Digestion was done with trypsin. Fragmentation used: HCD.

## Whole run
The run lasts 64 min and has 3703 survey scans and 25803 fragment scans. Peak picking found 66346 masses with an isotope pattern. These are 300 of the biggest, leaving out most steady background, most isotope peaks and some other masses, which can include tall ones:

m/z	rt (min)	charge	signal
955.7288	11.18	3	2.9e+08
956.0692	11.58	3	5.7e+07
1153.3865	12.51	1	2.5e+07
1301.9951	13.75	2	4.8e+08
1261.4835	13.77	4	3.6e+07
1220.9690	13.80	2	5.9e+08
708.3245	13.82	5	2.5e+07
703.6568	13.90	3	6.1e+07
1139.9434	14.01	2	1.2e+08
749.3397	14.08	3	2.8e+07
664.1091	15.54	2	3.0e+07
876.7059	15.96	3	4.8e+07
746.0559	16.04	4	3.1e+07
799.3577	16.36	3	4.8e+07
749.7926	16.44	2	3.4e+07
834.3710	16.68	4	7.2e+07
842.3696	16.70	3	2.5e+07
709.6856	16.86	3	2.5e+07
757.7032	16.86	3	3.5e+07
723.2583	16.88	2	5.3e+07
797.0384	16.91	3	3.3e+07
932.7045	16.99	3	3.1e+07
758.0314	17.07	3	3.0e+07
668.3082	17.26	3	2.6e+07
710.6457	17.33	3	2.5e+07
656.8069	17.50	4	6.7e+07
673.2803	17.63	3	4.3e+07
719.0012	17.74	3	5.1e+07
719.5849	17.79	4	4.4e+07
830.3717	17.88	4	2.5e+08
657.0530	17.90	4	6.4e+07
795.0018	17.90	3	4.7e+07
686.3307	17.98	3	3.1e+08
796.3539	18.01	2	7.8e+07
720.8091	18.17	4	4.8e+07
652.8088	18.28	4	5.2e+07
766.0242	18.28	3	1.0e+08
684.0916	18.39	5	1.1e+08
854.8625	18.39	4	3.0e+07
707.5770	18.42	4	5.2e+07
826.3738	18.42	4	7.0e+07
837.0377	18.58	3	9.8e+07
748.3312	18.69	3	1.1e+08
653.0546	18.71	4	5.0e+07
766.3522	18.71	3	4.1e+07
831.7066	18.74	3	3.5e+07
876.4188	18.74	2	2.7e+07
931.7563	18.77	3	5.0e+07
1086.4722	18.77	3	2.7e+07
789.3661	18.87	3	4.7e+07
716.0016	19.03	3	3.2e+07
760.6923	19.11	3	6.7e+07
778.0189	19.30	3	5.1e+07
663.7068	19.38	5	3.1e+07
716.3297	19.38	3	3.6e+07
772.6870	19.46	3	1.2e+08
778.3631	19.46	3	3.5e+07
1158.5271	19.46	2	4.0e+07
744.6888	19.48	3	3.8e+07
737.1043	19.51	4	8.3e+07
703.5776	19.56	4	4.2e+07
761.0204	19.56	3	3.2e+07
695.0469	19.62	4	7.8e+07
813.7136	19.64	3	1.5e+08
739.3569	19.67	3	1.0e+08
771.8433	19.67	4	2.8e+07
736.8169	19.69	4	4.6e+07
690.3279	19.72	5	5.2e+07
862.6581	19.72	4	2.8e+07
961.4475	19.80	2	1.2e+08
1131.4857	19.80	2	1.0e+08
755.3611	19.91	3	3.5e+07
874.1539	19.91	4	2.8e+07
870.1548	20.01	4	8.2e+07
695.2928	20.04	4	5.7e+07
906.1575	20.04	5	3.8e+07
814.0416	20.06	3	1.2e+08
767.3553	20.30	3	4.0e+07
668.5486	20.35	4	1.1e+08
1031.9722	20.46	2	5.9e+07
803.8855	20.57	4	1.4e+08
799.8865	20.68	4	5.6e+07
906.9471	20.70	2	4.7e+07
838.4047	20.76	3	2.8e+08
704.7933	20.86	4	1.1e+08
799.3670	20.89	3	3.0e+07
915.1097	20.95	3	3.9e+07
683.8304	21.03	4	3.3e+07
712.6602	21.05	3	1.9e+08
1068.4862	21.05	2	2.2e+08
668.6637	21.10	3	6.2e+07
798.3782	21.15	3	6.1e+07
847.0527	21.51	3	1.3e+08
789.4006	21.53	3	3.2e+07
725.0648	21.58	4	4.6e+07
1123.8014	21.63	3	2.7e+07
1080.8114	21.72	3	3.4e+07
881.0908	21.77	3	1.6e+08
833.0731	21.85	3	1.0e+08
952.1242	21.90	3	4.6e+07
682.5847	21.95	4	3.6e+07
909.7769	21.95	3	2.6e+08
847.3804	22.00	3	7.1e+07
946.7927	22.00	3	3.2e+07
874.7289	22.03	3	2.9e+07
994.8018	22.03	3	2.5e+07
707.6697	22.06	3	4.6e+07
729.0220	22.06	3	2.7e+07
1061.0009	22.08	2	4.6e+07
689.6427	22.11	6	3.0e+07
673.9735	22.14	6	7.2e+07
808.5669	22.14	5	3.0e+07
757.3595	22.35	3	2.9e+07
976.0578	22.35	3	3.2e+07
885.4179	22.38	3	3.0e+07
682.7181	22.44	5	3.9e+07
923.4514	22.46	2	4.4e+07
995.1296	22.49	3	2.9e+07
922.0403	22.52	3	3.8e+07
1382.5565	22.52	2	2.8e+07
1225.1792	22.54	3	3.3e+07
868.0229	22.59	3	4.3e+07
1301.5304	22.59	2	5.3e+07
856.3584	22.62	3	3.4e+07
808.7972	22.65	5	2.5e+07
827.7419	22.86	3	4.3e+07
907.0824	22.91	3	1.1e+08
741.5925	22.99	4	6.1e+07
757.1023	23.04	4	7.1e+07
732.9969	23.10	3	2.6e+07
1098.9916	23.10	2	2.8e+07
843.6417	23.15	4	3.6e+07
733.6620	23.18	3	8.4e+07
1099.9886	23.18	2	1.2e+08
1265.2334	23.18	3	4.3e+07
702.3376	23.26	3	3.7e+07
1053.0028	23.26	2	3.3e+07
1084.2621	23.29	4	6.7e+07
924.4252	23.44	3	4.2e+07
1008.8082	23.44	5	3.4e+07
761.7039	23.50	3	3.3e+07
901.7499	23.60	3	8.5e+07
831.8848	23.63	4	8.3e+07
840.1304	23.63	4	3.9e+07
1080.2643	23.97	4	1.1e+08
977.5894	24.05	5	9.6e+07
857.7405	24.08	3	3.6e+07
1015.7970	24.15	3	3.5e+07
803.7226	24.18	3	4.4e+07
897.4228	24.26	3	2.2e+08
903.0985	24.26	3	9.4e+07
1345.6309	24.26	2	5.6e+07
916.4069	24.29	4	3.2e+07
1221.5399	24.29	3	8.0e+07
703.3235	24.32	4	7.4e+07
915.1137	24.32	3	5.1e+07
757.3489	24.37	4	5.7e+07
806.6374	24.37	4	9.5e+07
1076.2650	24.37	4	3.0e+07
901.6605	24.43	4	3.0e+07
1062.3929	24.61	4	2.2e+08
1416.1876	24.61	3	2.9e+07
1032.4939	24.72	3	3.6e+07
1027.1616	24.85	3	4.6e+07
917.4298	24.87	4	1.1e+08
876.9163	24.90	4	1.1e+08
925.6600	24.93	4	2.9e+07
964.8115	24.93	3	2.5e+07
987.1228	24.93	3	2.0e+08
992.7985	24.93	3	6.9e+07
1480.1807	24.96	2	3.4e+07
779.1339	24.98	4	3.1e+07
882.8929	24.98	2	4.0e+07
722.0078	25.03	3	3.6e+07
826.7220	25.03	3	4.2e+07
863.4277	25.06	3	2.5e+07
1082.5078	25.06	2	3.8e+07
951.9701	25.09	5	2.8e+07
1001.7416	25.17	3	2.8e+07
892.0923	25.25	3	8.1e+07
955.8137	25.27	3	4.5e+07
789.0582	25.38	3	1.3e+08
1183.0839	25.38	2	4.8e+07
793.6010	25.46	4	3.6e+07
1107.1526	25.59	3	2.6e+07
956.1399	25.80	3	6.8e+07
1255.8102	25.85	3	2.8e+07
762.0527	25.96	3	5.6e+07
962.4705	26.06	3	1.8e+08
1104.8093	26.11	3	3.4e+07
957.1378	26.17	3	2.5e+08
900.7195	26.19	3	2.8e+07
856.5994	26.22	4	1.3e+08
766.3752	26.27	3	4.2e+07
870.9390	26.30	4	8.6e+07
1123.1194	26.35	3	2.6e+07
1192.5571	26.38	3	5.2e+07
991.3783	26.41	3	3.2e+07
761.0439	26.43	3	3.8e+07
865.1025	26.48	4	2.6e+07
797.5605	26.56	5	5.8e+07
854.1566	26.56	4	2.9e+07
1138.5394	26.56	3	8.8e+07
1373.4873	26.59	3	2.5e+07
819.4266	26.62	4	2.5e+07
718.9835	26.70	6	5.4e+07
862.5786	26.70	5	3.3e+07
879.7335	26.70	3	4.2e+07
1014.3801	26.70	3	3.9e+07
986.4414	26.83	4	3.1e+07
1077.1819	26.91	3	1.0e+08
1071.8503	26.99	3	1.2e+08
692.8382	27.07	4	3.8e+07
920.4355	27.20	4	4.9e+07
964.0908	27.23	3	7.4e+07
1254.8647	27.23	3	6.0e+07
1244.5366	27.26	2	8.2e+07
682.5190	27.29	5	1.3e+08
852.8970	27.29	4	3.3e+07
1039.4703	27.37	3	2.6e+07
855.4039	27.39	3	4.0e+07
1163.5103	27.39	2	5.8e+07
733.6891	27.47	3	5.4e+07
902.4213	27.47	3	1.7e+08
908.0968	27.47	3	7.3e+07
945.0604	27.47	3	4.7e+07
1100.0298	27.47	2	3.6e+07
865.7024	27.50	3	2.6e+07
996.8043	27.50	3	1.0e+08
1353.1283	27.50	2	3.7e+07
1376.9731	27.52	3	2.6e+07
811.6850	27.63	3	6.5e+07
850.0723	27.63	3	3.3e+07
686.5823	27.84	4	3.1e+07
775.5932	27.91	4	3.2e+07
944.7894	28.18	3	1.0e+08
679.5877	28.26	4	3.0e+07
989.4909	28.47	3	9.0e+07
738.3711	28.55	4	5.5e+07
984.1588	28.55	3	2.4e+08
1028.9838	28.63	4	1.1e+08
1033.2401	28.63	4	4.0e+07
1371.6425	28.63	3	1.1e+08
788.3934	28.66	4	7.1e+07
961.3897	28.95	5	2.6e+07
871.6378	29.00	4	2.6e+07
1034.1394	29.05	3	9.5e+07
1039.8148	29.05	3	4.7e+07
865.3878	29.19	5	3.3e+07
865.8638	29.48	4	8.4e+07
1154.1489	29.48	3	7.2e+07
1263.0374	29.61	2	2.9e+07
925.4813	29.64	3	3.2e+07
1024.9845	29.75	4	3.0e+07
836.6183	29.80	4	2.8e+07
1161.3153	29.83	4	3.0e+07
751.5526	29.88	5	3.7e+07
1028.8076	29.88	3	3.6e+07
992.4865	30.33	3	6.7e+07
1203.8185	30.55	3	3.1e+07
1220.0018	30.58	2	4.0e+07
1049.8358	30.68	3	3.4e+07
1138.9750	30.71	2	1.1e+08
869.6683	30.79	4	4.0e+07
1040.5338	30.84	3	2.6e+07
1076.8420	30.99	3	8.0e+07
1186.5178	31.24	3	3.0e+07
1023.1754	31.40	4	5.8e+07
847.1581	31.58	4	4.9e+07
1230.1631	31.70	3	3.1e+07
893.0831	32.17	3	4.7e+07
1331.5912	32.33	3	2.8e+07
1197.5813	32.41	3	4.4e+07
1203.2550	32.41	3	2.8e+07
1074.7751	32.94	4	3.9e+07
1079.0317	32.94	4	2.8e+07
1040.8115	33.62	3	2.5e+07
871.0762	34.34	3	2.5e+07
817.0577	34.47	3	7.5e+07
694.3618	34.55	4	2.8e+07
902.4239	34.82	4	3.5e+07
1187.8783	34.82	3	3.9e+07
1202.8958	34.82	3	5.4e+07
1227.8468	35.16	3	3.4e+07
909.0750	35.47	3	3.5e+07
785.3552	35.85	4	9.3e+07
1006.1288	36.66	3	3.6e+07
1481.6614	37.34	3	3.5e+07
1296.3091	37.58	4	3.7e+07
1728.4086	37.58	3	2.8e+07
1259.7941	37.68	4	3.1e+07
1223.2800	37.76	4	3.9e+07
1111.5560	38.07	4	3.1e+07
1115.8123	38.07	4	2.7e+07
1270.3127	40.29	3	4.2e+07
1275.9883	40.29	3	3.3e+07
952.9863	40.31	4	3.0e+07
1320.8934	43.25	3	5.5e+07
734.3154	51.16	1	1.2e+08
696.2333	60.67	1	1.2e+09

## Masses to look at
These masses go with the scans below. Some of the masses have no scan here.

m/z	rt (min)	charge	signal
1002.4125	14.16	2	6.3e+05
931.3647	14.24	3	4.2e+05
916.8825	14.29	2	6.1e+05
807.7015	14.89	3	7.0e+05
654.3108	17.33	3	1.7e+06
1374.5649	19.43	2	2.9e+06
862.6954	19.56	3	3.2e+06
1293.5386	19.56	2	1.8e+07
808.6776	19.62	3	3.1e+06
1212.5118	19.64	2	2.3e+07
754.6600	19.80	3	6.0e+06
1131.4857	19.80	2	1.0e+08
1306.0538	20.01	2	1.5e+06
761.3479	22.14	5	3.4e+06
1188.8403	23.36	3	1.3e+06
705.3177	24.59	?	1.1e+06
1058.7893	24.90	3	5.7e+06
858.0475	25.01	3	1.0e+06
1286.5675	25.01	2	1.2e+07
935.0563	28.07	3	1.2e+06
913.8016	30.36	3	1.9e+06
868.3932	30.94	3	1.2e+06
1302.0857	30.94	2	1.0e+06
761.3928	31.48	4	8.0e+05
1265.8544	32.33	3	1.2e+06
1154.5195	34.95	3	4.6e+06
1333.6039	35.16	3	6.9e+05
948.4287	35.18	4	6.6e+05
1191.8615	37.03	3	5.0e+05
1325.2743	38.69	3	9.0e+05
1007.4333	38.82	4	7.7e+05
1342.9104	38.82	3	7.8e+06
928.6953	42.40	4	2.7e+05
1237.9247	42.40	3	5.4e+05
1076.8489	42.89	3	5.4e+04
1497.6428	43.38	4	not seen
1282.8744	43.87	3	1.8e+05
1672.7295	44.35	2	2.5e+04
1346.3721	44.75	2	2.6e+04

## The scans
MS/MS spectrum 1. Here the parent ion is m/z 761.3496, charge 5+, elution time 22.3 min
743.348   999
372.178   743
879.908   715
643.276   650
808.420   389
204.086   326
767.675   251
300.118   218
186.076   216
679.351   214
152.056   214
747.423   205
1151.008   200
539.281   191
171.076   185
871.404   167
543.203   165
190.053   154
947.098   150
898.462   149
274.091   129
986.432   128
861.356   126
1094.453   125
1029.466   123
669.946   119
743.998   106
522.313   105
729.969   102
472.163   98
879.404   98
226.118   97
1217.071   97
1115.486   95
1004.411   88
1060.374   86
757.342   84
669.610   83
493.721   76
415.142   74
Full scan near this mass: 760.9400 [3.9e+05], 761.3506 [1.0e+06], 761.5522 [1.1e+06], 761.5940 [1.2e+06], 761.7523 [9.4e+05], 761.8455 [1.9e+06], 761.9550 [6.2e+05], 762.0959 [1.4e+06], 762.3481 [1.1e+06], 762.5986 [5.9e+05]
Top candidate: SSEPVREDSSGM[Oxidation]HHENQTYPPYSPQAQPQPIHR
Assignment confidence: tentative
Other contenders: none
Identified fragments:
y4: 522.31
y6: 747.42
y14++: 808.42
y14+++: 539.28
b19++: 1094.45
b19+++: 729.97
b18-NH3++: 1004.41

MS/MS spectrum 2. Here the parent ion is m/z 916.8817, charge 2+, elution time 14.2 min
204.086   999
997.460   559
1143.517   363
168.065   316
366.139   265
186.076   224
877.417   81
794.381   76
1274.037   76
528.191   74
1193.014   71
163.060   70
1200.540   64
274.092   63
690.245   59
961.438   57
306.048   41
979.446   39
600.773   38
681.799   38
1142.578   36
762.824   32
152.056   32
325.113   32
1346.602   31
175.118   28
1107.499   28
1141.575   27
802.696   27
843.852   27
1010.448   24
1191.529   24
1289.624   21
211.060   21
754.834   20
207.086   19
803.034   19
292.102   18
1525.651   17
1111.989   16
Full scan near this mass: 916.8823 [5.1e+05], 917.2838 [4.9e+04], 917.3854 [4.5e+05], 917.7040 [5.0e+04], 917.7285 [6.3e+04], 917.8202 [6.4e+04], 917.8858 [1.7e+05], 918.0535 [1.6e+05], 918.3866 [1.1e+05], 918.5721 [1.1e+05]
Top candidate: not identified

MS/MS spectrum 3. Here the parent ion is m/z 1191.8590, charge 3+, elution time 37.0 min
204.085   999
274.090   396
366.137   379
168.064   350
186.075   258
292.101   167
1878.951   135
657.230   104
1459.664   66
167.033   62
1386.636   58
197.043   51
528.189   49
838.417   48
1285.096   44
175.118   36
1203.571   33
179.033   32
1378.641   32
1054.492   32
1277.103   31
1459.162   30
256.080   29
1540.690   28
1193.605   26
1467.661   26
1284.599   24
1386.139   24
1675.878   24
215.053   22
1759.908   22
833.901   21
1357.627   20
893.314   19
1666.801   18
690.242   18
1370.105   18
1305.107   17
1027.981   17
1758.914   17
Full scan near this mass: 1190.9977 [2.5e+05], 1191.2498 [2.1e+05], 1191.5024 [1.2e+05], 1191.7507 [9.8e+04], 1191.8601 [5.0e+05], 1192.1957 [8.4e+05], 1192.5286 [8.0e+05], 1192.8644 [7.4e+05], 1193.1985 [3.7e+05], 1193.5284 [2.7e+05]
Top candidate: VLPVNVTDYC[Carbamidomethyl]QLVR with an N-glycan of about 1898 Da, composition not settled
Assignment confidence: good
Other contenders: none
Identified fragments:
y1: 175.12
y6: 838.42
y8: 1054.49
oxonium HexNAc-2H2O: 168.06
oxonium HexNAc-H2O: 186.08
oxonium HexNAc: 204.09
oxonium NeuAc-H2O: 274.09
oxonium NeuAc: 292.10
oxonium HexHexNAc: 366.14
oxonium Hex2HexNAc: 528.19
oxonium HexHexNAcNeuAc: 657.23
Y4++: 1203.57
Y5++: 1284.60
Y0: 1675.88
Y1: 1878.95
Y5++ M+1: 1285.10

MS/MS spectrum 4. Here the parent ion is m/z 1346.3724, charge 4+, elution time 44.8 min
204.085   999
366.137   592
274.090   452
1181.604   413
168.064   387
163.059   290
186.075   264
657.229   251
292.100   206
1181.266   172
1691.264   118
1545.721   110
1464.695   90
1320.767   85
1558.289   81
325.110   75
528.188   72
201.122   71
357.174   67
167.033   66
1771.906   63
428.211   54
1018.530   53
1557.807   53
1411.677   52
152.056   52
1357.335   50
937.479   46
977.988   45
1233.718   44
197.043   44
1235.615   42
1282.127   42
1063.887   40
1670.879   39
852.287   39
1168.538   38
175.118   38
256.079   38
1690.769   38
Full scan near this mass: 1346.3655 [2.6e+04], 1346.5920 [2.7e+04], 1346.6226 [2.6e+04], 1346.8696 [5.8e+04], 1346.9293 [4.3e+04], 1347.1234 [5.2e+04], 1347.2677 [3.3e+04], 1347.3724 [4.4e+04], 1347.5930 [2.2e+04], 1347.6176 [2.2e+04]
Top candidate: no peptide assigned

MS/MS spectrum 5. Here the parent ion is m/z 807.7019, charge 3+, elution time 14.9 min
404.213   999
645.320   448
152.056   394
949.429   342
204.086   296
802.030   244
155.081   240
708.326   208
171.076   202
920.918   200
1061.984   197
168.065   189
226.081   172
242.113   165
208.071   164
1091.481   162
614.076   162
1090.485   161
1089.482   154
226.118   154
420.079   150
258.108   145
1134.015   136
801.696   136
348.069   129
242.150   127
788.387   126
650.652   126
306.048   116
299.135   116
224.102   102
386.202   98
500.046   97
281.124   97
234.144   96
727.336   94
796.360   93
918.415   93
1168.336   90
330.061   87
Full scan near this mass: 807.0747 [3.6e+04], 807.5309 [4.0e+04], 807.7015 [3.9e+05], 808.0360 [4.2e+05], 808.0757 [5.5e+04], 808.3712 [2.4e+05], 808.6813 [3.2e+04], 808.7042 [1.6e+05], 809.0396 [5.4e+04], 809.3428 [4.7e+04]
Top candidate: GPSGPQGP[Oxidation]GGP[Oxidation]P[Oxidation]GP[Oxidation]KGNSGEP[Oxidation]GAP[Oxidation]GSK
Assignment confidence: speculative
Other contenders: none
Identified fragments:
y2: 234.14
y4: 404.21
y7: 645.32
y10: 918.42
y12: 1089.48
y20++: 920.92
y21++: 949.43
y23++: 1061.98
y24++: 1090.49
y24+++: 727.34
y25++: 1134.02
b2: 155.08
b3: 242.11
b4: 299.14
b13: 1091.48
y4-H2O: 386.20
b3-H2O: 224.10
b4-H2O: 281.12
parent-H2O+++: 801.70
parent-NH3+++: 802.03
int GP[Oxidation]: 171.08
int PQ: 226.12
int P[Oxidation]K: 242.15
int P[Oxidation]GS: 258.11

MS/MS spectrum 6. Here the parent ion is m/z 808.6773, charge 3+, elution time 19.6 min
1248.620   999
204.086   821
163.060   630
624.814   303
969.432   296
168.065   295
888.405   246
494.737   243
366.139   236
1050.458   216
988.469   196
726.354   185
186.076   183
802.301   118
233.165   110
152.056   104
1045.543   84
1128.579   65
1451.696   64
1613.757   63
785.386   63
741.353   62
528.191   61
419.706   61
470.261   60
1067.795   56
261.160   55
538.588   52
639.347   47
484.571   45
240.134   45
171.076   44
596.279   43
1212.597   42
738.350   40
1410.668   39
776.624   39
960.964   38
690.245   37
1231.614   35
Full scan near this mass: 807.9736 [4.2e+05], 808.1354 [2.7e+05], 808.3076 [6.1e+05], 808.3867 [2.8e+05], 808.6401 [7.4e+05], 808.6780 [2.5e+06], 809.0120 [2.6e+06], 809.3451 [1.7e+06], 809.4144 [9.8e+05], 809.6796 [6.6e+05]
Top candidate: no confident match

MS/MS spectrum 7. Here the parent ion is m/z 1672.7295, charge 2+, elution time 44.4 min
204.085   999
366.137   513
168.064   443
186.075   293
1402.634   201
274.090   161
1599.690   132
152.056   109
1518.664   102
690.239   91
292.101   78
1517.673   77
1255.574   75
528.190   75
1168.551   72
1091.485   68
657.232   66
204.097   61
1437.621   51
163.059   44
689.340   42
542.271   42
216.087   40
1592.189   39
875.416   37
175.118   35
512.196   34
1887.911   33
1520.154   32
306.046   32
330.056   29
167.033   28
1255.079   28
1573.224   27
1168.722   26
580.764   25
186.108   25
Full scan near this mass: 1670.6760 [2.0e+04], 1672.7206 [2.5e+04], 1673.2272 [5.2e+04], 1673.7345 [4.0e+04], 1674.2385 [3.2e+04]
Top candidate: FLNDSIVDPVDSEWFGFYR plus an N-glycan near 1038 Da; its composition is open
Assignment confidence: good
Other contenders: none
Identified fragments:
y1: 175.12
y4: 542.27
y5: 689.34
y6: 875.42
y8: 1091.49
y11: 1402.63
y12: 1517.67
y13-NH3: 1599.69
oxonium HexNAc-2H2O: 168.06
oxonium HexNAc-H2O: 186.08
oxonium HexNAc: 204.09
oxonium HexHexNAc: 366.14
oxonium HexHexNAcFuc: 512.20
oxonium Hex2HexNAc: 528.19
Y1++: 1255.08
Y4++: 1518.66
Y1++ M+1: 1255.57

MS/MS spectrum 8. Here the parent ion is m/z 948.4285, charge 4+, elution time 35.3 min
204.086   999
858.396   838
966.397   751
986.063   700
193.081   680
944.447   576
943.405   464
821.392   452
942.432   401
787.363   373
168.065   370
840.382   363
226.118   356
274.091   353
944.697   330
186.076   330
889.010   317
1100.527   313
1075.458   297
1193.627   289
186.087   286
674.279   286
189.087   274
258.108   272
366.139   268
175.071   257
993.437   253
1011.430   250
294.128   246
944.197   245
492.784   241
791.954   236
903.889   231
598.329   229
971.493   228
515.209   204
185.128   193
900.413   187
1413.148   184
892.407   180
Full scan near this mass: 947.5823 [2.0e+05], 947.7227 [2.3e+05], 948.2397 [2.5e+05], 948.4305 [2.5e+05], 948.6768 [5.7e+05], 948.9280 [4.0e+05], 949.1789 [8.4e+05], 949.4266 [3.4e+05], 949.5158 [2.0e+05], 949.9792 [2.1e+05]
Top candidate: LAGDMGELALEGAEGQVEGSAPDKEAGNQPQSSDGTTSS
Assignment confidence: good
Other contenders: none
Identified fragments:
y2: 193.08
y3: 294.13
y10: 966.40
y22++: 1075.46
b2: 185.13
b7: 674.28
b8: 787.36
b9: 858.40
b11: 1100.53
b29++: 1413.15
y2-H2O: 175.07
b9-H2O: 840.38
int EGA: 258.11
int PQSSD: 515.21

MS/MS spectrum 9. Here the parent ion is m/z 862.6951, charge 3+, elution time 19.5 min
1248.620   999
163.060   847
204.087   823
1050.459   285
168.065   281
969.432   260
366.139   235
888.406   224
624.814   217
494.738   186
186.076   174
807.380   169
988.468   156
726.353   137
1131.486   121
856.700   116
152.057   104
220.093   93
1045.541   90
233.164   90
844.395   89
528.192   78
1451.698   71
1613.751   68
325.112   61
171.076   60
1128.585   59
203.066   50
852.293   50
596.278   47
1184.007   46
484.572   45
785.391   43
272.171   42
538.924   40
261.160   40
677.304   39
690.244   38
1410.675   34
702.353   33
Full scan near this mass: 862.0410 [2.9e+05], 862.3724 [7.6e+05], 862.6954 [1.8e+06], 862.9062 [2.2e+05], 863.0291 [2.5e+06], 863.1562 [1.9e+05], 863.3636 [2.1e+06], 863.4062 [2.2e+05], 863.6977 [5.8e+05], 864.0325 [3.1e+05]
Top candidate: FLPSN[Glycan:HexNAc2Hex7]GSAPR
Assignment confidence: good
Other contenders: none
Identified fragments:
y2: 272.17
y8: 785.39
b2: 261.16
a2: 233.16
oxonium HexNAc-2H2O: 168.07
oxonium HexNAc-H2O: 186.08
oxonium HexNAc: 204.09
oxonium HexHexNAc: 366.14
Y2+++: 484.57
oxonium Hex2HexNAc: 528.19
Y1++: 624.81
Y2++: 726.35
Y3++: 807.38
Y4++: 888.41
Y5++: 969.43
Y0: 1045.54
Y1: 1248.62
Y2: 1451.70
Y3: 1613.75

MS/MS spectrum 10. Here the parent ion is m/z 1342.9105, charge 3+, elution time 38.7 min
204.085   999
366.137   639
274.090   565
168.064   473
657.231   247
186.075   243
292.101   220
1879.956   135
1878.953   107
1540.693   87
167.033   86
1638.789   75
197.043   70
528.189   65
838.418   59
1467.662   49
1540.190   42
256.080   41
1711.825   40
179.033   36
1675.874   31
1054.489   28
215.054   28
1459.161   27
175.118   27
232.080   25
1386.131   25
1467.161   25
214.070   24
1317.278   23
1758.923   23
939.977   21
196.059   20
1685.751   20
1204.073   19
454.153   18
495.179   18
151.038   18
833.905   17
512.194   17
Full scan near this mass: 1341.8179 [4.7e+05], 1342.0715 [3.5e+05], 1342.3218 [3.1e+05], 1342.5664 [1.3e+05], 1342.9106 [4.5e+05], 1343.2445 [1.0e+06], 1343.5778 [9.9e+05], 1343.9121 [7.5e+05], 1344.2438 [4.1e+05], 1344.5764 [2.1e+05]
Top candidate: VLPVN[Glycan:HexNAc4Hex5Fuc1NeuAc2]VTDYC[Carbamidomethyl]QLVR
Assignment confidence: good
Other contenders: none
Identified fragments:
y1: 175.12
y6: 838.42
y8: 1054.49
oxonium HexNAc-2H2O: 168.06
oxonium HexNAc-H2O: 186.08
oxonium HexNAc: 204.09
oxonium NeuAc-H2O: 274.09
oxonium NeuAc: 292.10
oxonium HexHexNAc: 366.14
oxonium HexHexNAcFuc: 512.19
oxonium Hex2HexNAc: 528.19
oxonium HexHexNAcNeuAc: 657.23
Y1++: 939.98
Y0: 1675.87
Y1: 1878.95
Y1 M+1: 1879.96

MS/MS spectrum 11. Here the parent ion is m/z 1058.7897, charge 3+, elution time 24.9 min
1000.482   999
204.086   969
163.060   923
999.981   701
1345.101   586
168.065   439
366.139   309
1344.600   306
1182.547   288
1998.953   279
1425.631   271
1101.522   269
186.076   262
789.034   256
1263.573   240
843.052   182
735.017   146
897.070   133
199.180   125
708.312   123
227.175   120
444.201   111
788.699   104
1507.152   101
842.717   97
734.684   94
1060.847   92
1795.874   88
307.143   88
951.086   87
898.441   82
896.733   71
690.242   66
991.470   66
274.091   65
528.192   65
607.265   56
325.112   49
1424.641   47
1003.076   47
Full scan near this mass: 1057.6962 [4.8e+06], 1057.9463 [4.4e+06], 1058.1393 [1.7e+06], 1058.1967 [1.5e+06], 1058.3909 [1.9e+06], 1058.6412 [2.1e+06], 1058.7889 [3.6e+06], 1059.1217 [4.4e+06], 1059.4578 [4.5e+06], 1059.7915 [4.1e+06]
Top candidate: LLANYASQNITYHC[Carbamidomethyl]K, glycosylated (about 1378 Da of glycan, composition uncertain)
Assignment confidence: good
Other contenders: none
Identified fragments:
y2: 307.14
y3: 444.20
y4: 607.27
y5: 708.31
b2: 227.18
a2: 199.18
oxonium HexNAc-2H2O: 168.07
oxonium HexNAc-H2O: 186.08
oxonium HexNAc: 204.09
oxonium HexHexNAc: 366.14
oxonium Hex2HexNAc: 528.19
Y2+++: 734.68
Y3+++: 788.70
Y4+++: 842.72
Y5+++: 896.73
Y0++: 898.44
Y1++: 999.98
Y2++: 1101.52
Y3++: 1182.55
Y4++: 1263.57
Y5++: 1344.60
Y0: 1795.87
Y1: 1998.95
Y2+++ M+1: 735.02
Y3+++ M+1: 789.03
Y4+++ M+1: 843.05
Y5+++ M+1: 897.07
Y1++ M+1: 1000.48
Y5++ M+1: 1345.10

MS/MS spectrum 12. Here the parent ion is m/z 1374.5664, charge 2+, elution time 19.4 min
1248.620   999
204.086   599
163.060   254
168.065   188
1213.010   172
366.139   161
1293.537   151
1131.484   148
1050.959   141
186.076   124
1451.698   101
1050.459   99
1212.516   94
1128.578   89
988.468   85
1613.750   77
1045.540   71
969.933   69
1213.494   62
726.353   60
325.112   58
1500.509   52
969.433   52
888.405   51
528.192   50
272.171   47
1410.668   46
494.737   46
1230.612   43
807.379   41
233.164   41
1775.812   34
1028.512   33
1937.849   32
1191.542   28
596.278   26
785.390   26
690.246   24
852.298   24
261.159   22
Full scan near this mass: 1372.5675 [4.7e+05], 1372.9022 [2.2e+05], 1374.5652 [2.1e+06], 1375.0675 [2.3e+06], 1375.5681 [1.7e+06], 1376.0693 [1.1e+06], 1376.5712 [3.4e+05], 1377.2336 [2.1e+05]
Top candidate: FLPSN[Glycan:HexNAc2Hex8]GSAPR
Assignment confidence: good
Other contenders: none
Identified fragments:
y2: 272.17
y8: 785.39
b2: 261.16
a2: 233.16
oxonium HexNAc-2H2O: 168.07
oxonium HexNAc-H2O: 186.08
oxonium HexNAc: 204.09
oxonium HexHexNAc: 366.14
oxonium Hex2HexNAc: 528.19
Y2++: 726.35
Y3++: 807.38
Y4++: 888.41
Y5++: 969.43
Y0: 1045.54
Y1: 1248.62
Y2: 1451.70
Y3: 1613.75
Y4: 1775.81
Y5: 1937.85
Y5++ M+1: 969.93

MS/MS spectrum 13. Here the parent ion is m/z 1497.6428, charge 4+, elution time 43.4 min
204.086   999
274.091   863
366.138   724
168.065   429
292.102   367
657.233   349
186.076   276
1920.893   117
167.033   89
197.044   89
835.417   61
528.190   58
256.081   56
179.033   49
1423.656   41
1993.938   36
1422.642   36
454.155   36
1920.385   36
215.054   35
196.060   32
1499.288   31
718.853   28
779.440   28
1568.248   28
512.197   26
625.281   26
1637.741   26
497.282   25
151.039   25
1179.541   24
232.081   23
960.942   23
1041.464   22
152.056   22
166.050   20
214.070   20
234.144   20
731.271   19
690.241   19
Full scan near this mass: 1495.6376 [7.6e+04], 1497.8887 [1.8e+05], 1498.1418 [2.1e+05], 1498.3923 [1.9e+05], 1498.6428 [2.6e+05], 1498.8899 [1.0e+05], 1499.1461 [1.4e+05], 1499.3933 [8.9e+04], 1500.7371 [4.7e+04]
Top candidate: no reliable match

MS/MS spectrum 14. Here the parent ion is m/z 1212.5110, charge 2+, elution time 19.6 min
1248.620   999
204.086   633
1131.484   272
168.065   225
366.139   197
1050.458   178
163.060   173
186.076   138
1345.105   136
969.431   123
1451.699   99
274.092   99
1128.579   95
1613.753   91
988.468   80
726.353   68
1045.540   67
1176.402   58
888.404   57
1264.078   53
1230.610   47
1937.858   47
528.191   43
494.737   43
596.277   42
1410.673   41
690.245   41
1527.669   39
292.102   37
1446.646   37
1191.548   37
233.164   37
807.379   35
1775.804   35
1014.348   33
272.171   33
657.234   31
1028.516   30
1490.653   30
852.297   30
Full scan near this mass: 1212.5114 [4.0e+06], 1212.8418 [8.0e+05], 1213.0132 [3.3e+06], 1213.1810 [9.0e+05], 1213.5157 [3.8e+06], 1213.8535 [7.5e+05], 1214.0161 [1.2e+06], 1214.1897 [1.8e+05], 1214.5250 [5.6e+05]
Top candidate: unassigned

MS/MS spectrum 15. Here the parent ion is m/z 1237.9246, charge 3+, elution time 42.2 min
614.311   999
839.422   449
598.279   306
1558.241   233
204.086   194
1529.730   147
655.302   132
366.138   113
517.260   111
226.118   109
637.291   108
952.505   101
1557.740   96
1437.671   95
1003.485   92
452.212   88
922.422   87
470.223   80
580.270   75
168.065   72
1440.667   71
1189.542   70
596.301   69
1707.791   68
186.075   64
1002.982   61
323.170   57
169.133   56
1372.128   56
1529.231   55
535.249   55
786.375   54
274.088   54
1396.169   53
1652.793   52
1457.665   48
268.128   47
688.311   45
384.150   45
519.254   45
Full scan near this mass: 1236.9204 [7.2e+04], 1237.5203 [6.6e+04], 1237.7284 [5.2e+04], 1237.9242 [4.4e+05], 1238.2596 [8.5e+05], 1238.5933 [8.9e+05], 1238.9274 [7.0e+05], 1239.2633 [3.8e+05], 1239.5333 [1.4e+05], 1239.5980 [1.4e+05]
Top candidate: TGDAGPVGPP[Oxidation]GPP[Oxidation]GPPGPP[Oxidation]GPPSAGFDFSFLPQPP[Oxidation]QEK
Assignment confidence: speculative
Other contenders: TGDAGPVGPP[Oxidation]GPP[Oxidation]GPP[Oxidation]GPPGPPSAGFDFSFLPQPP[Oxidation]QEK [speculative]
Identified fragments, assuming the first:
y4: 517.26
y5: 614.31
y7: 839.42
y8: 952.51
y14: 1652.79
y18++: 1002.98
y30++: 1529.23
y31++: 1557.74
b7: 598.28
b8: 655.30
b11: 922.42
b14: 1189.54
b17: 1440.67
b20: 1707.79
y5-H2O: 596.30
b5-H2O: 384.15
b7-H2O: 580.27
b8-H2O: 637.29
int PQ: 226.12
int GPP[Oxidation]: 268.13
int PQP: 323.17
int P[Oxidation]GPPS: 452.21
int PP[Oxidation]GPPG: 519.25
int PP[Oxidation]GPP[Oxidation]G: 535.25
y18++ M+1: 1003.49
y30++ M+1: 1529.73
y31++ M+1: 1558.24

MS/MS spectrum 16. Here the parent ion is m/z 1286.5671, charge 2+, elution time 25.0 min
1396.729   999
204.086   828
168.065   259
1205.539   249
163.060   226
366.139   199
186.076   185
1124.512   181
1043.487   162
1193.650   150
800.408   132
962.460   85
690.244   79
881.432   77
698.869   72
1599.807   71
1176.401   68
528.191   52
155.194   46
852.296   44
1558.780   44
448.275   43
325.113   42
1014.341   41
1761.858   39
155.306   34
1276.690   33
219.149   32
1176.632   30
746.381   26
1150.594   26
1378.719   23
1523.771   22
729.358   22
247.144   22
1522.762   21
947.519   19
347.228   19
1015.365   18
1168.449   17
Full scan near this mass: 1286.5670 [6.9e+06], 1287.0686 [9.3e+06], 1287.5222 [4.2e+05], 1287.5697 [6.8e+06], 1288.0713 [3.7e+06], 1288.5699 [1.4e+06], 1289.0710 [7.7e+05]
Top candidate: VFGSQN[Glycan:HexNAc2Hex6]LTTVK
Assignment confidence: good
Other contenders: none
Identified fragments:
y3: 347.23
y4: 448.28
y9: 947.52
b2: 247.14
b7: 746.38
b7-NH3: 729.36
a2: 219.15
oxonium HexNAc-2H2O: 168.07
oxonium HexNAc-H2O: 186.08
oxonium HexNAc: 204.09
oxonium HexHexNAc: 366.14
oxonium Hex2HexNAc: 528.19
Y1++: 698.87
Y2++: 800.41
Y3++: 881.43
Y4++: 962.46
Y5++: 1043.49
Y0: 1193.65
Y1: 1396.73
Y2: 1599.81
Y3: 1761.86

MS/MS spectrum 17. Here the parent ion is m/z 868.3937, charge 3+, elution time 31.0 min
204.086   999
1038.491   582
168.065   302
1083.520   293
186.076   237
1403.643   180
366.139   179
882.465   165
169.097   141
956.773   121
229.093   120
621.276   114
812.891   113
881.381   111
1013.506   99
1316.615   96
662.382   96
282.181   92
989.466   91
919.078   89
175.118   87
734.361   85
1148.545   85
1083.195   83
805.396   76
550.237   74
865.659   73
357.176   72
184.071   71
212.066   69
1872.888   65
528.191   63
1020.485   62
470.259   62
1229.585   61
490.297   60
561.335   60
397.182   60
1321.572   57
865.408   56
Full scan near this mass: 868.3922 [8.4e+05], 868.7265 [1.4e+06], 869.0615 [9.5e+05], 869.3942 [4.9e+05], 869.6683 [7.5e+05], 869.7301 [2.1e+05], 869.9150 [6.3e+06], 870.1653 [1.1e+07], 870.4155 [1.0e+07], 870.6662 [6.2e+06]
Top candidate: LEN[Glycan:HexNAc2Hex2]LSSSEMGYTATLTR
Assignment confidence: good
Other contenders: none
Identified fragments:
y1: 175.12
y4: 490.30
y5: 561.34
y6: 662.38
y8: 882.47
y9: 1013.51
y11: 1229.59
y12: 1316.62
y13: 1403.64
b3: 357.18
b4: 470.26
oxonium HexNAc-2H2O: 168.07
oxonium HexNAc-H2O: 186.08
oxonium HexNAc: 204.09
oxonium HexHexNAc: 366.14
oxonium Hex2HexNAc: 528.19
Y1++: 1038.49
Y0: 1872.89

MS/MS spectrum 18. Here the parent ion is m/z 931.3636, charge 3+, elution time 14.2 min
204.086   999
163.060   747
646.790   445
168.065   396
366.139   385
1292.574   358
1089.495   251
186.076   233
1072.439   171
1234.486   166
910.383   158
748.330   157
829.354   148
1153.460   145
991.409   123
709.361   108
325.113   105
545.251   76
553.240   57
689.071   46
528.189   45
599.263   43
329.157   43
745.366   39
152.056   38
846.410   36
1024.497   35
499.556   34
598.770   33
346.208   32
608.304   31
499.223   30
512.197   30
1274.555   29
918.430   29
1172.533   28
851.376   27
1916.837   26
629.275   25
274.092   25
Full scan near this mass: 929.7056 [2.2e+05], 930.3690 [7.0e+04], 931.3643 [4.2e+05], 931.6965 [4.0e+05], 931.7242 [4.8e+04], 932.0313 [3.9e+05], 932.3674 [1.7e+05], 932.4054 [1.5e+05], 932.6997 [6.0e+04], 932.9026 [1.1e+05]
Top candidate: NETHFDAGAK with an N-glycan of about 1703 Da, composition not settled
Assignment confidence: good
Other contenders: none
Identified fragments:
y4: 346.21
y6: 608.30
y7: 745.37
y8: 846.41
b5: 629.28
oxonium HexNAc-2H2O: 168.07
oxonium HexNAc-H2O: 186.08
oxonium HexNAc: 204.09
oxonium HexHexNAc: 366.14
Y2+++: 499.22
oxonium Hex2HexNAc: 528.19
Y0++: 545.25
Y3+++: 553.24
Y1++: 646.79
Y2++: 748.33
Y3++: 829.35
Y4++: 910.38
Y5++: 991.41
Y0: 1089.50
Y1: 1292.57
Y2+++ M+1: 499.56

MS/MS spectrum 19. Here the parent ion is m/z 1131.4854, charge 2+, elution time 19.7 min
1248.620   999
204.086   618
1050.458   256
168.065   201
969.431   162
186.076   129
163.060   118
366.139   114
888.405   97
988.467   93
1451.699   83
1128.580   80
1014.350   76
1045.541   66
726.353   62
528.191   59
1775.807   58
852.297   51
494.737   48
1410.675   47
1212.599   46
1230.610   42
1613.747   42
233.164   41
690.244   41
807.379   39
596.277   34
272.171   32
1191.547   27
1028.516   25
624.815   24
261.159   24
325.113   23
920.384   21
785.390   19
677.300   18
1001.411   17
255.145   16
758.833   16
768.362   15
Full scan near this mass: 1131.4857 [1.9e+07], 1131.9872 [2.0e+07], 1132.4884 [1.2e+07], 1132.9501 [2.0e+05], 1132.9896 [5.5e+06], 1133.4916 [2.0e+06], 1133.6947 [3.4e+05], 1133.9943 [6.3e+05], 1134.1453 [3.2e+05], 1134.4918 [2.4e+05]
Top candidate: FLPSN[Glycan:HexNAc2Hex5]GSAPR
Assignment confidence: good
Other contenders: none
Identified fragments:
y2: 272.17
y8: 785.39
b2: 261.16
y2-NH3: 255.15
y8-NH3: 768.36
a2: 233.16
oxonium HexNAc-2H2O: 168.07
oxonium HexNAc-H2O: 186.08
oxonium HexNAc: 204.09
oxonium HexHexNAc: 366.14
oxonium Hex2HexNAc: 528.19
Y1++: 624.82
Y2++: 726.35
Y3++: 807.38
Y4++: 888.41
Y5++: 969.43
Y0: 1045.54
Y1: 1248.62
Y2: 1451.70
Y3: 1613.75
Y4: 1775.81

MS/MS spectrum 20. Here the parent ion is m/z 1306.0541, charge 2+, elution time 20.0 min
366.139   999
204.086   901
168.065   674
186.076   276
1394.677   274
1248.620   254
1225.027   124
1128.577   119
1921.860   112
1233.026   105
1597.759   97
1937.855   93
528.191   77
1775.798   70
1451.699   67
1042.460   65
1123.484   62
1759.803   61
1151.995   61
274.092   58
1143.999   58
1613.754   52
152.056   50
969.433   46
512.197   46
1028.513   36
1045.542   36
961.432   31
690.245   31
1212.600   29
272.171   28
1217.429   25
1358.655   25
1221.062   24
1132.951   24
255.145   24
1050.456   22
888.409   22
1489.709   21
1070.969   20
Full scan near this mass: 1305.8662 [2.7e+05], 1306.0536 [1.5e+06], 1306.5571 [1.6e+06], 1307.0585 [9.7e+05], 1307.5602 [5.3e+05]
Top candidate: no confident match

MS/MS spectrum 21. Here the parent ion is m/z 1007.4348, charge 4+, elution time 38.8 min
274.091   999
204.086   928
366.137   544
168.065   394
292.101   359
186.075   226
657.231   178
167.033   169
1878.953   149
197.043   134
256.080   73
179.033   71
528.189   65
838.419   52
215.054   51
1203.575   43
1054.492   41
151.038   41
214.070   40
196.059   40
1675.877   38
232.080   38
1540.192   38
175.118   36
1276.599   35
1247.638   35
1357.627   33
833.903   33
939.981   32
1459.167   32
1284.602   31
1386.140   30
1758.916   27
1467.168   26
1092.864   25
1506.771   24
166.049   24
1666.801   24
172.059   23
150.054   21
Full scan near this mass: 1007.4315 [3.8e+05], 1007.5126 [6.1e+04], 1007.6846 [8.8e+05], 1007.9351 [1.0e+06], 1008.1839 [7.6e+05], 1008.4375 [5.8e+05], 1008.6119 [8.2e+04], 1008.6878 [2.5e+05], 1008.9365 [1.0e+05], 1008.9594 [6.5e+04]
Top candidate: VLPVN[Glycan:HexNAc4Hex5Fuc1NeuAc2]VTDYC[Carbamidomethyl]QLVR
Assignment confidence: good
Other contenders: none
Identified fragments:
y1: 175.12
y6: 838.42
y8: 1054.49
oxonium HexNAc-2H2O: 168.07
oxonium HexNAc-H2O: 186.08
oxonium HexNAc: 204.09
oxonium NeuAc-H2O: 274.09
oxonium NeuAc: 292.10
oxonium HexHexNAc: 366.14
oxonium Hex2HexNAc: 528.19
oxonium HexHexNAcNeuAc: 657.23
Y1++: 939.98
Y4++: 1203.58
Y5++: 1284.60
Y0: 1675.88
Y1: 1878.95

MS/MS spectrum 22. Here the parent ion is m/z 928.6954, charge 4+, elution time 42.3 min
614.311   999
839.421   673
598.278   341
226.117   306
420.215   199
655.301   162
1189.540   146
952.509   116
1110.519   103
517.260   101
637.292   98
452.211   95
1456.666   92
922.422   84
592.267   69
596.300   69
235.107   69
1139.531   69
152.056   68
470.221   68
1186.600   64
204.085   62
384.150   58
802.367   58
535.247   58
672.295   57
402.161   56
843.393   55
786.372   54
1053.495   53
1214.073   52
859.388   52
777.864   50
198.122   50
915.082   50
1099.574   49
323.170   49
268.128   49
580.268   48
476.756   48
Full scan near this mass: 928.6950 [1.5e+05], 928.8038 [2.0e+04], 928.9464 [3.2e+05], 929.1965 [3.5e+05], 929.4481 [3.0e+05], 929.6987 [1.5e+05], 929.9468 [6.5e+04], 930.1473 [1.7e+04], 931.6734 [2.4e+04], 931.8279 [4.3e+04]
Top candidate: TGDAGPVGPP[Oxidation]GPP[Oxidation]GPP[Oxidation]GPPGPPSAGFDFSFLPQPP[Oxidation]QEK
Assignment confidence: speculative
Other contenders: TGDAGPVGPP[Oxidation]GPP[Oxidation]GPPGPP[Oxidation]GPPSAGFDFSFLPQPP[Oxidation]QEK [speculative]
Identified fragments, assuming the first:
y4: 517.26
y5: 614.31
y7: 839.42
y7++: 420.22
y8: 952.51
y8++: 476.76
y9: 1099.57
y10: 1186.60
b5: 402.16
b7: 598.28
b8: 655.30
b11: 922.42
b14: 1189.54
b17: 1456.67
y5-H2O: 596.30
b5-H2O: 384.15
b7-H2O: 580.27
b8-H2O: 637.29
int PQ-CO: 198.12
int PQ: 226.12
int FS: 235.11
int GPP[Oxidation]: 268.13
int PQP: 323.17
int PP[Oxidation]GPP[Oxidation]G: 535.25

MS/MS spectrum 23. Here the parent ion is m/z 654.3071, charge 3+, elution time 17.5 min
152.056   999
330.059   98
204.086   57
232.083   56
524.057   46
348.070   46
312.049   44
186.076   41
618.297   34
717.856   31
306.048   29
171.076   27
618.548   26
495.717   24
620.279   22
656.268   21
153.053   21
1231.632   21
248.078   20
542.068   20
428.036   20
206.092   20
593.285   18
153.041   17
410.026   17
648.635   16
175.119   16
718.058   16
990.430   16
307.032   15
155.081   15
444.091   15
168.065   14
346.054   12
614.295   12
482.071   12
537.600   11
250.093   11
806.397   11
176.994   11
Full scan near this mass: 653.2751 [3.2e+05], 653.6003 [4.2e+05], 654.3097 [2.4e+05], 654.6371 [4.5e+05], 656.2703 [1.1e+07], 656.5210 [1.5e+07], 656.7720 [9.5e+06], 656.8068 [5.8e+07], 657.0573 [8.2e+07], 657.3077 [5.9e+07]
Top candidate: KANTPETQTPGTDPSTC[Carbamidomethyl]R
Assignment confidence: tentative
Other contenders: none
Identified fragments:
y1: 175.12
y5: 620.28
y9: 990.43
y9++: 495.72
parent-NH3+++: 648.64

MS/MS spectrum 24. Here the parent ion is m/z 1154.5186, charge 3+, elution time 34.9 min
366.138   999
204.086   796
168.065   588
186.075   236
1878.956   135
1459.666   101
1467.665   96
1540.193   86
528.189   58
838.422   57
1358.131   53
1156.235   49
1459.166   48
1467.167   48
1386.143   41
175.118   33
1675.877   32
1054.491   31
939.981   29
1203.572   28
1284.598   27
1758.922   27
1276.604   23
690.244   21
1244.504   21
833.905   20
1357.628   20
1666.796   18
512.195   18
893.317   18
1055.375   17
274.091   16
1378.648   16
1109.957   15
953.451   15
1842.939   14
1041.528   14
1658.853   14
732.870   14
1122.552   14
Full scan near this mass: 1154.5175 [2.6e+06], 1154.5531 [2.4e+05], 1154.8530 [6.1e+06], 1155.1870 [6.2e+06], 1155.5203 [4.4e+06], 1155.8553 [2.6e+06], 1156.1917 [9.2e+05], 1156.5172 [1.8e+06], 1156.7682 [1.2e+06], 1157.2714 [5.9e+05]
Top candidate: VLPVNVTDYC[Carbamidomethyl]QLVR plus an N-glycan near 1785 Da; its composition is open, taking the precursor as the M+1 isotope peak
Assignment confidence: good
Other contenders: none
Identified fragments:
y1: 175.12
y6: 838.42
y7: 953.45
y8: 1054.49
oxonium HexNAc-2H2O: 168.07
oxonium HexNAc-H2O: 186.08
oxonium HexNAc: 204.09
oxonium HexHexNAc: 366.14
oxonium Hex2HexNAc: 528.19
Y1++: 939.98
Y2++: 1041.53
Y3++: 1122.55
Y4++: 1203.57
Y5++: 1284.60
Y0: 1675.88
Y1: 1878.96

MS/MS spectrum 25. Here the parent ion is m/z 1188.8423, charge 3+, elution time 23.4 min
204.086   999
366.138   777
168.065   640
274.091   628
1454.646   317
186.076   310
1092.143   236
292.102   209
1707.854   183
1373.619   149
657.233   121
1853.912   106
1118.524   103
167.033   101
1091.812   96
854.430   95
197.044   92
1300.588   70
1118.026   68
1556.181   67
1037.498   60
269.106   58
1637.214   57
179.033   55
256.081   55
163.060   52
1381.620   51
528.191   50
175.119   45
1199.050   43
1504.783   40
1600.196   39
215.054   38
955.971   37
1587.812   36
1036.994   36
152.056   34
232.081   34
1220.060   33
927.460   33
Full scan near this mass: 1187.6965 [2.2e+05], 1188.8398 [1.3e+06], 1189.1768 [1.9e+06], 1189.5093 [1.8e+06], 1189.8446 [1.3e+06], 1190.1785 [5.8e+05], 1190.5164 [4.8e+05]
Top candidate: unknown

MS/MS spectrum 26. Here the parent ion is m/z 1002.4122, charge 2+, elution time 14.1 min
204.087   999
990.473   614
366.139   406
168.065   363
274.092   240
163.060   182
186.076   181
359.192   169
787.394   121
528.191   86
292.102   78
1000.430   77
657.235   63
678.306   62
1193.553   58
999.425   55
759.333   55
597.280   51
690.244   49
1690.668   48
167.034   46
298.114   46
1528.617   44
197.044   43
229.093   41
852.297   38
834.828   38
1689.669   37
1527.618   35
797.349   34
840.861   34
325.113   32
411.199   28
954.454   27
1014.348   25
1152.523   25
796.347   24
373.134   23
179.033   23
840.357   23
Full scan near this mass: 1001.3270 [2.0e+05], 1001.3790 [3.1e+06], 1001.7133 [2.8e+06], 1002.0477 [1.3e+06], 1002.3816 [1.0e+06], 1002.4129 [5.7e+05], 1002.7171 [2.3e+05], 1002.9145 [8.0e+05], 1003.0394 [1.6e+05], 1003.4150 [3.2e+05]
Top candidate: NNSIPDK, glycosylated (about 1216 Da of glycan, composition uncertain)
Assignment confidence: good
Other contenders: none
Identified fragments:
y3: 359.19
b2: 229.09
b3-H2O: 298.11
b4-H2O: 411.20
oxonium HexNAc-2H2O: 168.07
oxonium HexNAc-H2O: 186.08
oxonium HexNAc: 204.09
oxonium HexHexNAc: 366.14
oxonium Hex2HexNAc: 528.19
Y2++: 597.28
Y3++: 678.31
Y4++: 759.33
Y0: 787.39
Y5++: 840.36
Y1: 990.47
Y2: 1193.55
Y5++ M+1: 840.86

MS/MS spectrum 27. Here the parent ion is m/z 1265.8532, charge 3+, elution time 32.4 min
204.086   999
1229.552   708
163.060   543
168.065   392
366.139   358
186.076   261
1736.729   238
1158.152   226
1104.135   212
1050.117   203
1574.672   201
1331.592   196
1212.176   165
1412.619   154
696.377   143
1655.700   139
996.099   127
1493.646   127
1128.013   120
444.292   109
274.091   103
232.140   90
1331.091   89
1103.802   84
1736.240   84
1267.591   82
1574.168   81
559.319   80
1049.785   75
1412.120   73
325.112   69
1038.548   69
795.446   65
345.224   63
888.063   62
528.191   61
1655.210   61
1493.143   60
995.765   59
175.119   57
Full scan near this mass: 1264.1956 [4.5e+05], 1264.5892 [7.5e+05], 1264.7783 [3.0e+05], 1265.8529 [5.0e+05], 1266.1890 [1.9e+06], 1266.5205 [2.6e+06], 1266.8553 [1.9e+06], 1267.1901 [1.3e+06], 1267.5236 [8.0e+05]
Top candidate: VTTYC[Carbamidomethyl]NETM[Oxidation]TGWVHDVLGR plus an N-glycan near 1541 Da; its composition is open
Assignment confidence: good
Other contenders: none
Identified fragments:
y1: 175.12
y2: 232.14
y3: 345.22
y4: 444.29
y5: 559.32
y6: 696.38
y7: 795.45
y9: 1038.55
oxonium HexNAc-2H2O: 168.07
oxonium HexNAc-H2O: 186.08
oxonium HexNAc: 204.09
oxonium HexHexNAc: 366.14
oxonium Hex2HexNAc: 528.19
Y4+++: 995.77
Y5+++: 1049.79
Y0++: 1128.01
Y1++: 1229.55
Y2++: 1331.09
Y3++: 1412.12
Y4++: 1493.14
Y5++: 1574.17
Y4+++ M+1: 996.10
Y5+++ M+1: 1050.12
Y2++ M+1: 1331.59
Y3++ M+1: 1412.62
Y4++ M+1: 1493.65
Y5++ M+1: 1574.67

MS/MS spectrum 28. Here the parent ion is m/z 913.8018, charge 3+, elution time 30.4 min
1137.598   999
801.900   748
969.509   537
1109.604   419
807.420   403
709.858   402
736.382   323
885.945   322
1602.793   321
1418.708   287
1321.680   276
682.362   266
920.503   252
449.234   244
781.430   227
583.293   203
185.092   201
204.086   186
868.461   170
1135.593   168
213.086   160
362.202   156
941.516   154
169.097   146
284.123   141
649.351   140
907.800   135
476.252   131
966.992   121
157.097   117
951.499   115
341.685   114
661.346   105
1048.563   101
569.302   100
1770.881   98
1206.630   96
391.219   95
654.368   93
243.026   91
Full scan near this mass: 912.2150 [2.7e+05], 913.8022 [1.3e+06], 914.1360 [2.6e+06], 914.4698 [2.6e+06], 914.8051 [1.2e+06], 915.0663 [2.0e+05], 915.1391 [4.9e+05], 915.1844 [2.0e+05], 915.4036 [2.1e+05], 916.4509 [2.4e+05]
Top candidate: RTPNNVVSTPAPSPDASQLASSLSSQK
Assignment confidence: firm
Other contenders: none
Identified fragments:
y3: 362.20
y4: 449.23
y6: 649.35
y7: 736.38
y8: 807.42
y9: 920.50
y10: 1048.56
y11: 1135.59
y12: 1206.63
y14: 1418.71
y14++: 709.86
y16: 1602.79
y16++: 801.90
y18: 1770.88
y18++: 885.95
b5: 583.29
b6: 682.36
b6++: 341.69
b7: 781.43
b7++: 391.22
b8: 868.46
b9: 969.51
b11: 1137.60
b11++: 569.30
b13: 1321.68
b13++: 661.35
b19++: 966.99
b9-H2O: 951.50
b9-H2O++: 476.25
a6: 654.37
a9: 941.52
a11: 1109.60
parent-H2O+++: 907.80
int PS-CO: 157.10
int PA: 169.10
int PS: 185.09
int PD: 213.09
int PDA: 284.12

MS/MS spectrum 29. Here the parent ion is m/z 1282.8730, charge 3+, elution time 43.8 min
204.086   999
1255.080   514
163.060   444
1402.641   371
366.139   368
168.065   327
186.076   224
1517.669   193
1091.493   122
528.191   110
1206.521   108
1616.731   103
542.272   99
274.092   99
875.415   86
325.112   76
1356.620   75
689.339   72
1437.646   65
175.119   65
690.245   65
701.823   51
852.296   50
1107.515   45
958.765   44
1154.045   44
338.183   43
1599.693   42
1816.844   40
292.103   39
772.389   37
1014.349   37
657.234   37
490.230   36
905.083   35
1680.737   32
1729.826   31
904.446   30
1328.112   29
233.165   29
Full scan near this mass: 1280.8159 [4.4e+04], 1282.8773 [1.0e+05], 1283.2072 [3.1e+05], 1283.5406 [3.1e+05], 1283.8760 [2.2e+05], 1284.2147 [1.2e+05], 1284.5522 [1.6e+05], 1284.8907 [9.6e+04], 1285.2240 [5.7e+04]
Top candidate: FLNDSIVDPVDSEWFGFYR carrying about 1541 Da of N-glycan of unsettled composition
Assignment confidence: good
Other contenders: none
Identified fragments:
y1: 175.12
y2: 338.18
y4: 542.27
y5: 689.34
y6: 875.42
y8: 1091.49
y9: 1206.52
y11: 1402.64
y11++: 701.82
y12: 1517.67
y13: 1616.73
y14: 1729.83
y15: 1816.84
b4: 490.23
b8: 904.45
b7-NH3: 772.39
a2: 233.17
oxonium HexNAc-2H2O: 168.07
oxonium HexNAc-H2O: 186.08
oxonium HexNAc: 204.09
oxonium HexHexNAc: 366.14
oxonium Hex2HexNAc: 528.19
Y3+++: 958.77
Y1++: 1255.08
Y2++: 1356.62
Y3++: 1437.65

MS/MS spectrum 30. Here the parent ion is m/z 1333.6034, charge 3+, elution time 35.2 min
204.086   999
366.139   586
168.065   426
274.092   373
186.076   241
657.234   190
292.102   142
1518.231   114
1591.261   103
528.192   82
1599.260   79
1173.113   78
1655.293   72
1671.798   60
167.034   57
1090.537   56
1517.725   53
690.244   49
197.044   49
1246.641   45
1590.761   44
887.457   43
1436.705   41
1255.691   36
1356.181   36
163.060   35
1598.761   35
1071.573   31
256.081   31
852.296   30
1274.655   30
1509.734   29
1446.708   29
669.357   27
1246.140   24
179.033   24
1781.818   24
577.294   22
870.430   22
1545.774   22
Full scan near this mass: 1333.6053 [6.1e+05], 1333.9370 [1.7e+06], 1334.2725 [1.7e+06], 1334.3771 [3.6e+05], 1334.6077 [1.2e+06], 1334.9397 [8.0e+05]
Top candidate: unknown

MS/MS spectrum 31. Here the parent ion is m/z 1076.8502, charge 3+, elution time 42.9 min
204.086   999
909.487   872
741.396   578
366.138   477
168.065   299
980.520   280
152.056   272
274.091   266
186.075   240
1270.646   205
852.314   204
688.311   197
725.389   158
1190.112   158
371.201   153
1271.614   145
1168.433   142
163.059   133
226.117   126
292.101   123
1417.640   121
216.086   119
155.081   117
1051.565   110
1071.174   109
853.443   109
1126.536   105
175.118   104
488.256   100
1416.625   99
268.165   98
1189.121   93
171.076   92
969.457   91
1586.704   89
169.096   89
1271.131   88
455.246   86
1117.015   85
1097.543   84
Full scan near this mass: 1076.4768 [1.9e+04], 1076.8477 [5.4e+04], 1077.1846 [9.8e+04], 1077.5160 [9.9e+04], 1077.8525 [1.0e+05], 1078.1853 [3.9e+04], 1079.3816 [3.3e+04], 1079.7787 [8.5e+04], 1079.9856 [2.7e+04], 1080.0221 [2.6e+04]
Top candidate: FC[Carbamidomethyl]TGGEAEPSPLGLLLSC[Carbamidomethyl]GSGSAAPAPGVGQQR
Assignment confidence: good
Other contenders: none
Identified fragments:
y1: 175.12
y4: 488.26
y7: 741.40
y7++: 371.20
y9: 909.49
y9++: 455.25
y10: 980.52
y11: 1051.57
y25++: 1189.12
b8: 852.31
b14: 1416.63
parent-NH3+++: 1071.17
int APG: 226.12
int PLG: 268.17
b14 M+1: 1417.64

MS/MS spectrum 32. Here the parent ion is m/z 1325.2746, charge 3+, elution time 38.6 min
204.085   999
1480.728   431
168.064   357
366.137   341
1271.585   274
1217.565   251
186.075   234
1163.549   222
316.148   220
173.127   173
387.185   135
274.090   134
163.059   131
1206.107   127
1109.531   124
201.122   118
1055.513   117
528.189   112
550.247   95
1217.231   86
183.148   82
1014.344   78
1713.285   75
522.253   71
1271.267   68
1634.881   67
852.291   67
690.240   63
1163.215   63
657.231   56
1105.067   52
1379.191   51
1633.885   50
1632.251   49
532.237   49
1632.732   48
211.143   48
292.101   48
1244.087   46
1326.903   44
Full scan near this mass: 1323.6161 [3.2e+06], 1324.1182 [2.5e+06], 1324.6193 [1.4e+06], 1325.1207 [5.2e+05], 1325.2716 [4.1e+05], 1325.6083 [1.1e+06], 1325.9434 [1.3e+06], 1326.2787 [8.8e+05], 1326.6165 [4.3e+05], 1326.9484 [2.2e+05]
Top candidate: none found

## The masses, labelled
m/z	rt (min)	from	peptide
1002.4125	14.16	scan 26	NNSIPDK carrying about 1216 Da of N-glycan of unsettled composition
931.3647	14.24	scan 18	NETHFDAGAK with an N-glycan of about 1703 Da, composition not settled
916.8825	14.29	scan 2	not assigned
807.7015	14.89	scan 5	GPSGPQGP[Oxidation]GGP[Oxidation]P[Oxidation]GP[Oxidation]KGNSGEP[Oxidation]GAP[Oxidation]GSK (only a guess)
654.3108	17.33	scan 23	KANTPETQTPGTDPSTC[Carbamidomethyl]R (uncertain)
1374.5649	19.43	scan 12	FLPSN[Glycan:HexNAc2Hex8]GSAPR
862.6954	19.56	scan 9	FLPSN[Glycan:HexNAc2Hex7]GSAPR
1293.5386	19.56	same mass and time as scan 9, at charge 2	FLPSN[Glycan:HexNAc2Hex7]GSAPR
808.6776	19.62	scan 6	not assigned
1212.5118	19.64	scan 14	not assigned
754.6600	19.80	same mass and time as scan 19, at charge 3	FLPSN[Glycan:HexNAc2Hex5]GSAPR
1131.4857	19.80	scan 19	FLPSN[Glycan:HexNAc2Hex5]GSAPR
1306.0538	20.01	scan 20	not assigned
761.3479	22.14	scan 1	SSEPVREDSSGM[Oxidation]HHENQTYPPYSPQAQPQPIHR (uncertain)
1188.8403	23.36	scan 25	not assigned
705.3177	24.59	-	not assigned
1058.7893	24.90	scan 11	LLANYASQNITYHC[Carbamidomethyl]K with an N-glycan of about 1378 Da, composition not settled
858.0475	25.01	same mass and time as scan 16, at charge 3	VFGSQN[Glycan:HexNAc2Hex6]LTTVK
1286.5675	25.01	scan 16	VFGSQN[Glycan:HexNAc2Hex6]LTTVK
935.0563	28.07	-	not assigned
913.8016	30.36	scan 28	RTPNNVVSTPAPSPDASQLASSLSSQK
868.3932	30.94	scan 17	LEN[Glycan:HexNAc2Hex2]LSSSEMGYTATLTR
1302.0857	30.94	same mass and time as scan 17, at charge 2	LEN[Glycan:HexNAc2Hex2]LSSSEMGYTATLTR
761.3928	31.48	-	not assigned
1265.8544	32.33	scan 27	VTTYC[Carbamidomethyl]NETM[Oxidation]TGWVHDVLGR carrying about 1541 Da of N-glycan of unsettled composition
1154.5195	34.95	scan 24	VLPVNVTDYC[Carbamidomethyl]QLVR carrying about 1785 Da of N-glycan of unsettled composition, taking the precursor as the M+1 isotope peak
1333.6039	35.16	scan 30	not assigned
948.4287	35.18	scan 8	LAGDMGELALEGAEGQVEGSAPDKEAGNQPQSSDGTTSS
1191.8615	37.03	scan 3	VLPVNVTDYC[Carbamidomethyl]QLVR carrying about 1898 Da of N-glycan of unsettled composition
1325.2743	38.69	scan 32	not assigned
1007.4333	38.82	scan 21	VLPVN[Glycan:HexNAc4Hex5Fuc1NeuAc2]VTDYC[Carbamidomethyl]QLVR
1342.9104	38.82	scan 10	VLPVN[Glycan:HexNAc4Hex5Fuc1NeuAc2]VTDYC[Carbamidomethyl]QLVR
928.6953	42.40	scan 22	TGDAGPVGPP[Oxidation]GPP[Oxidation]GPP[Oxidation]GPPGPPSAGFDFSFLPQPP[Oxidation]QEK (only a guess)
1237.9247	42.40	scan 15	TGDAGPVGPP[Oxidation]GPP[Oxidation]GPPGPP[Oxidation]GPPSAGFDFSFLPQPP[Oxidation]QEK (only a guess)
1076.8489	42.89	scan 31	FC[Carbamidomethyl]TGGEAEPSPLGLLLSC[Carbamidomethyl]GSGSAAPAPGVGQQR
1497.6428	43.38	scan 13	not assigned
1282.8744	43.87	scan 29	FLNDSIVDPVDSEWFGFYR carrying about 1541 Da of N-glycan of unsettled composition
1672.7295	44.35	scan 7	FLNDSIVDPVDSEWFGFYR carrying about 1038 Da of N-glycan of unsettled composition
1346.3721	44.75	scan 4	not assigned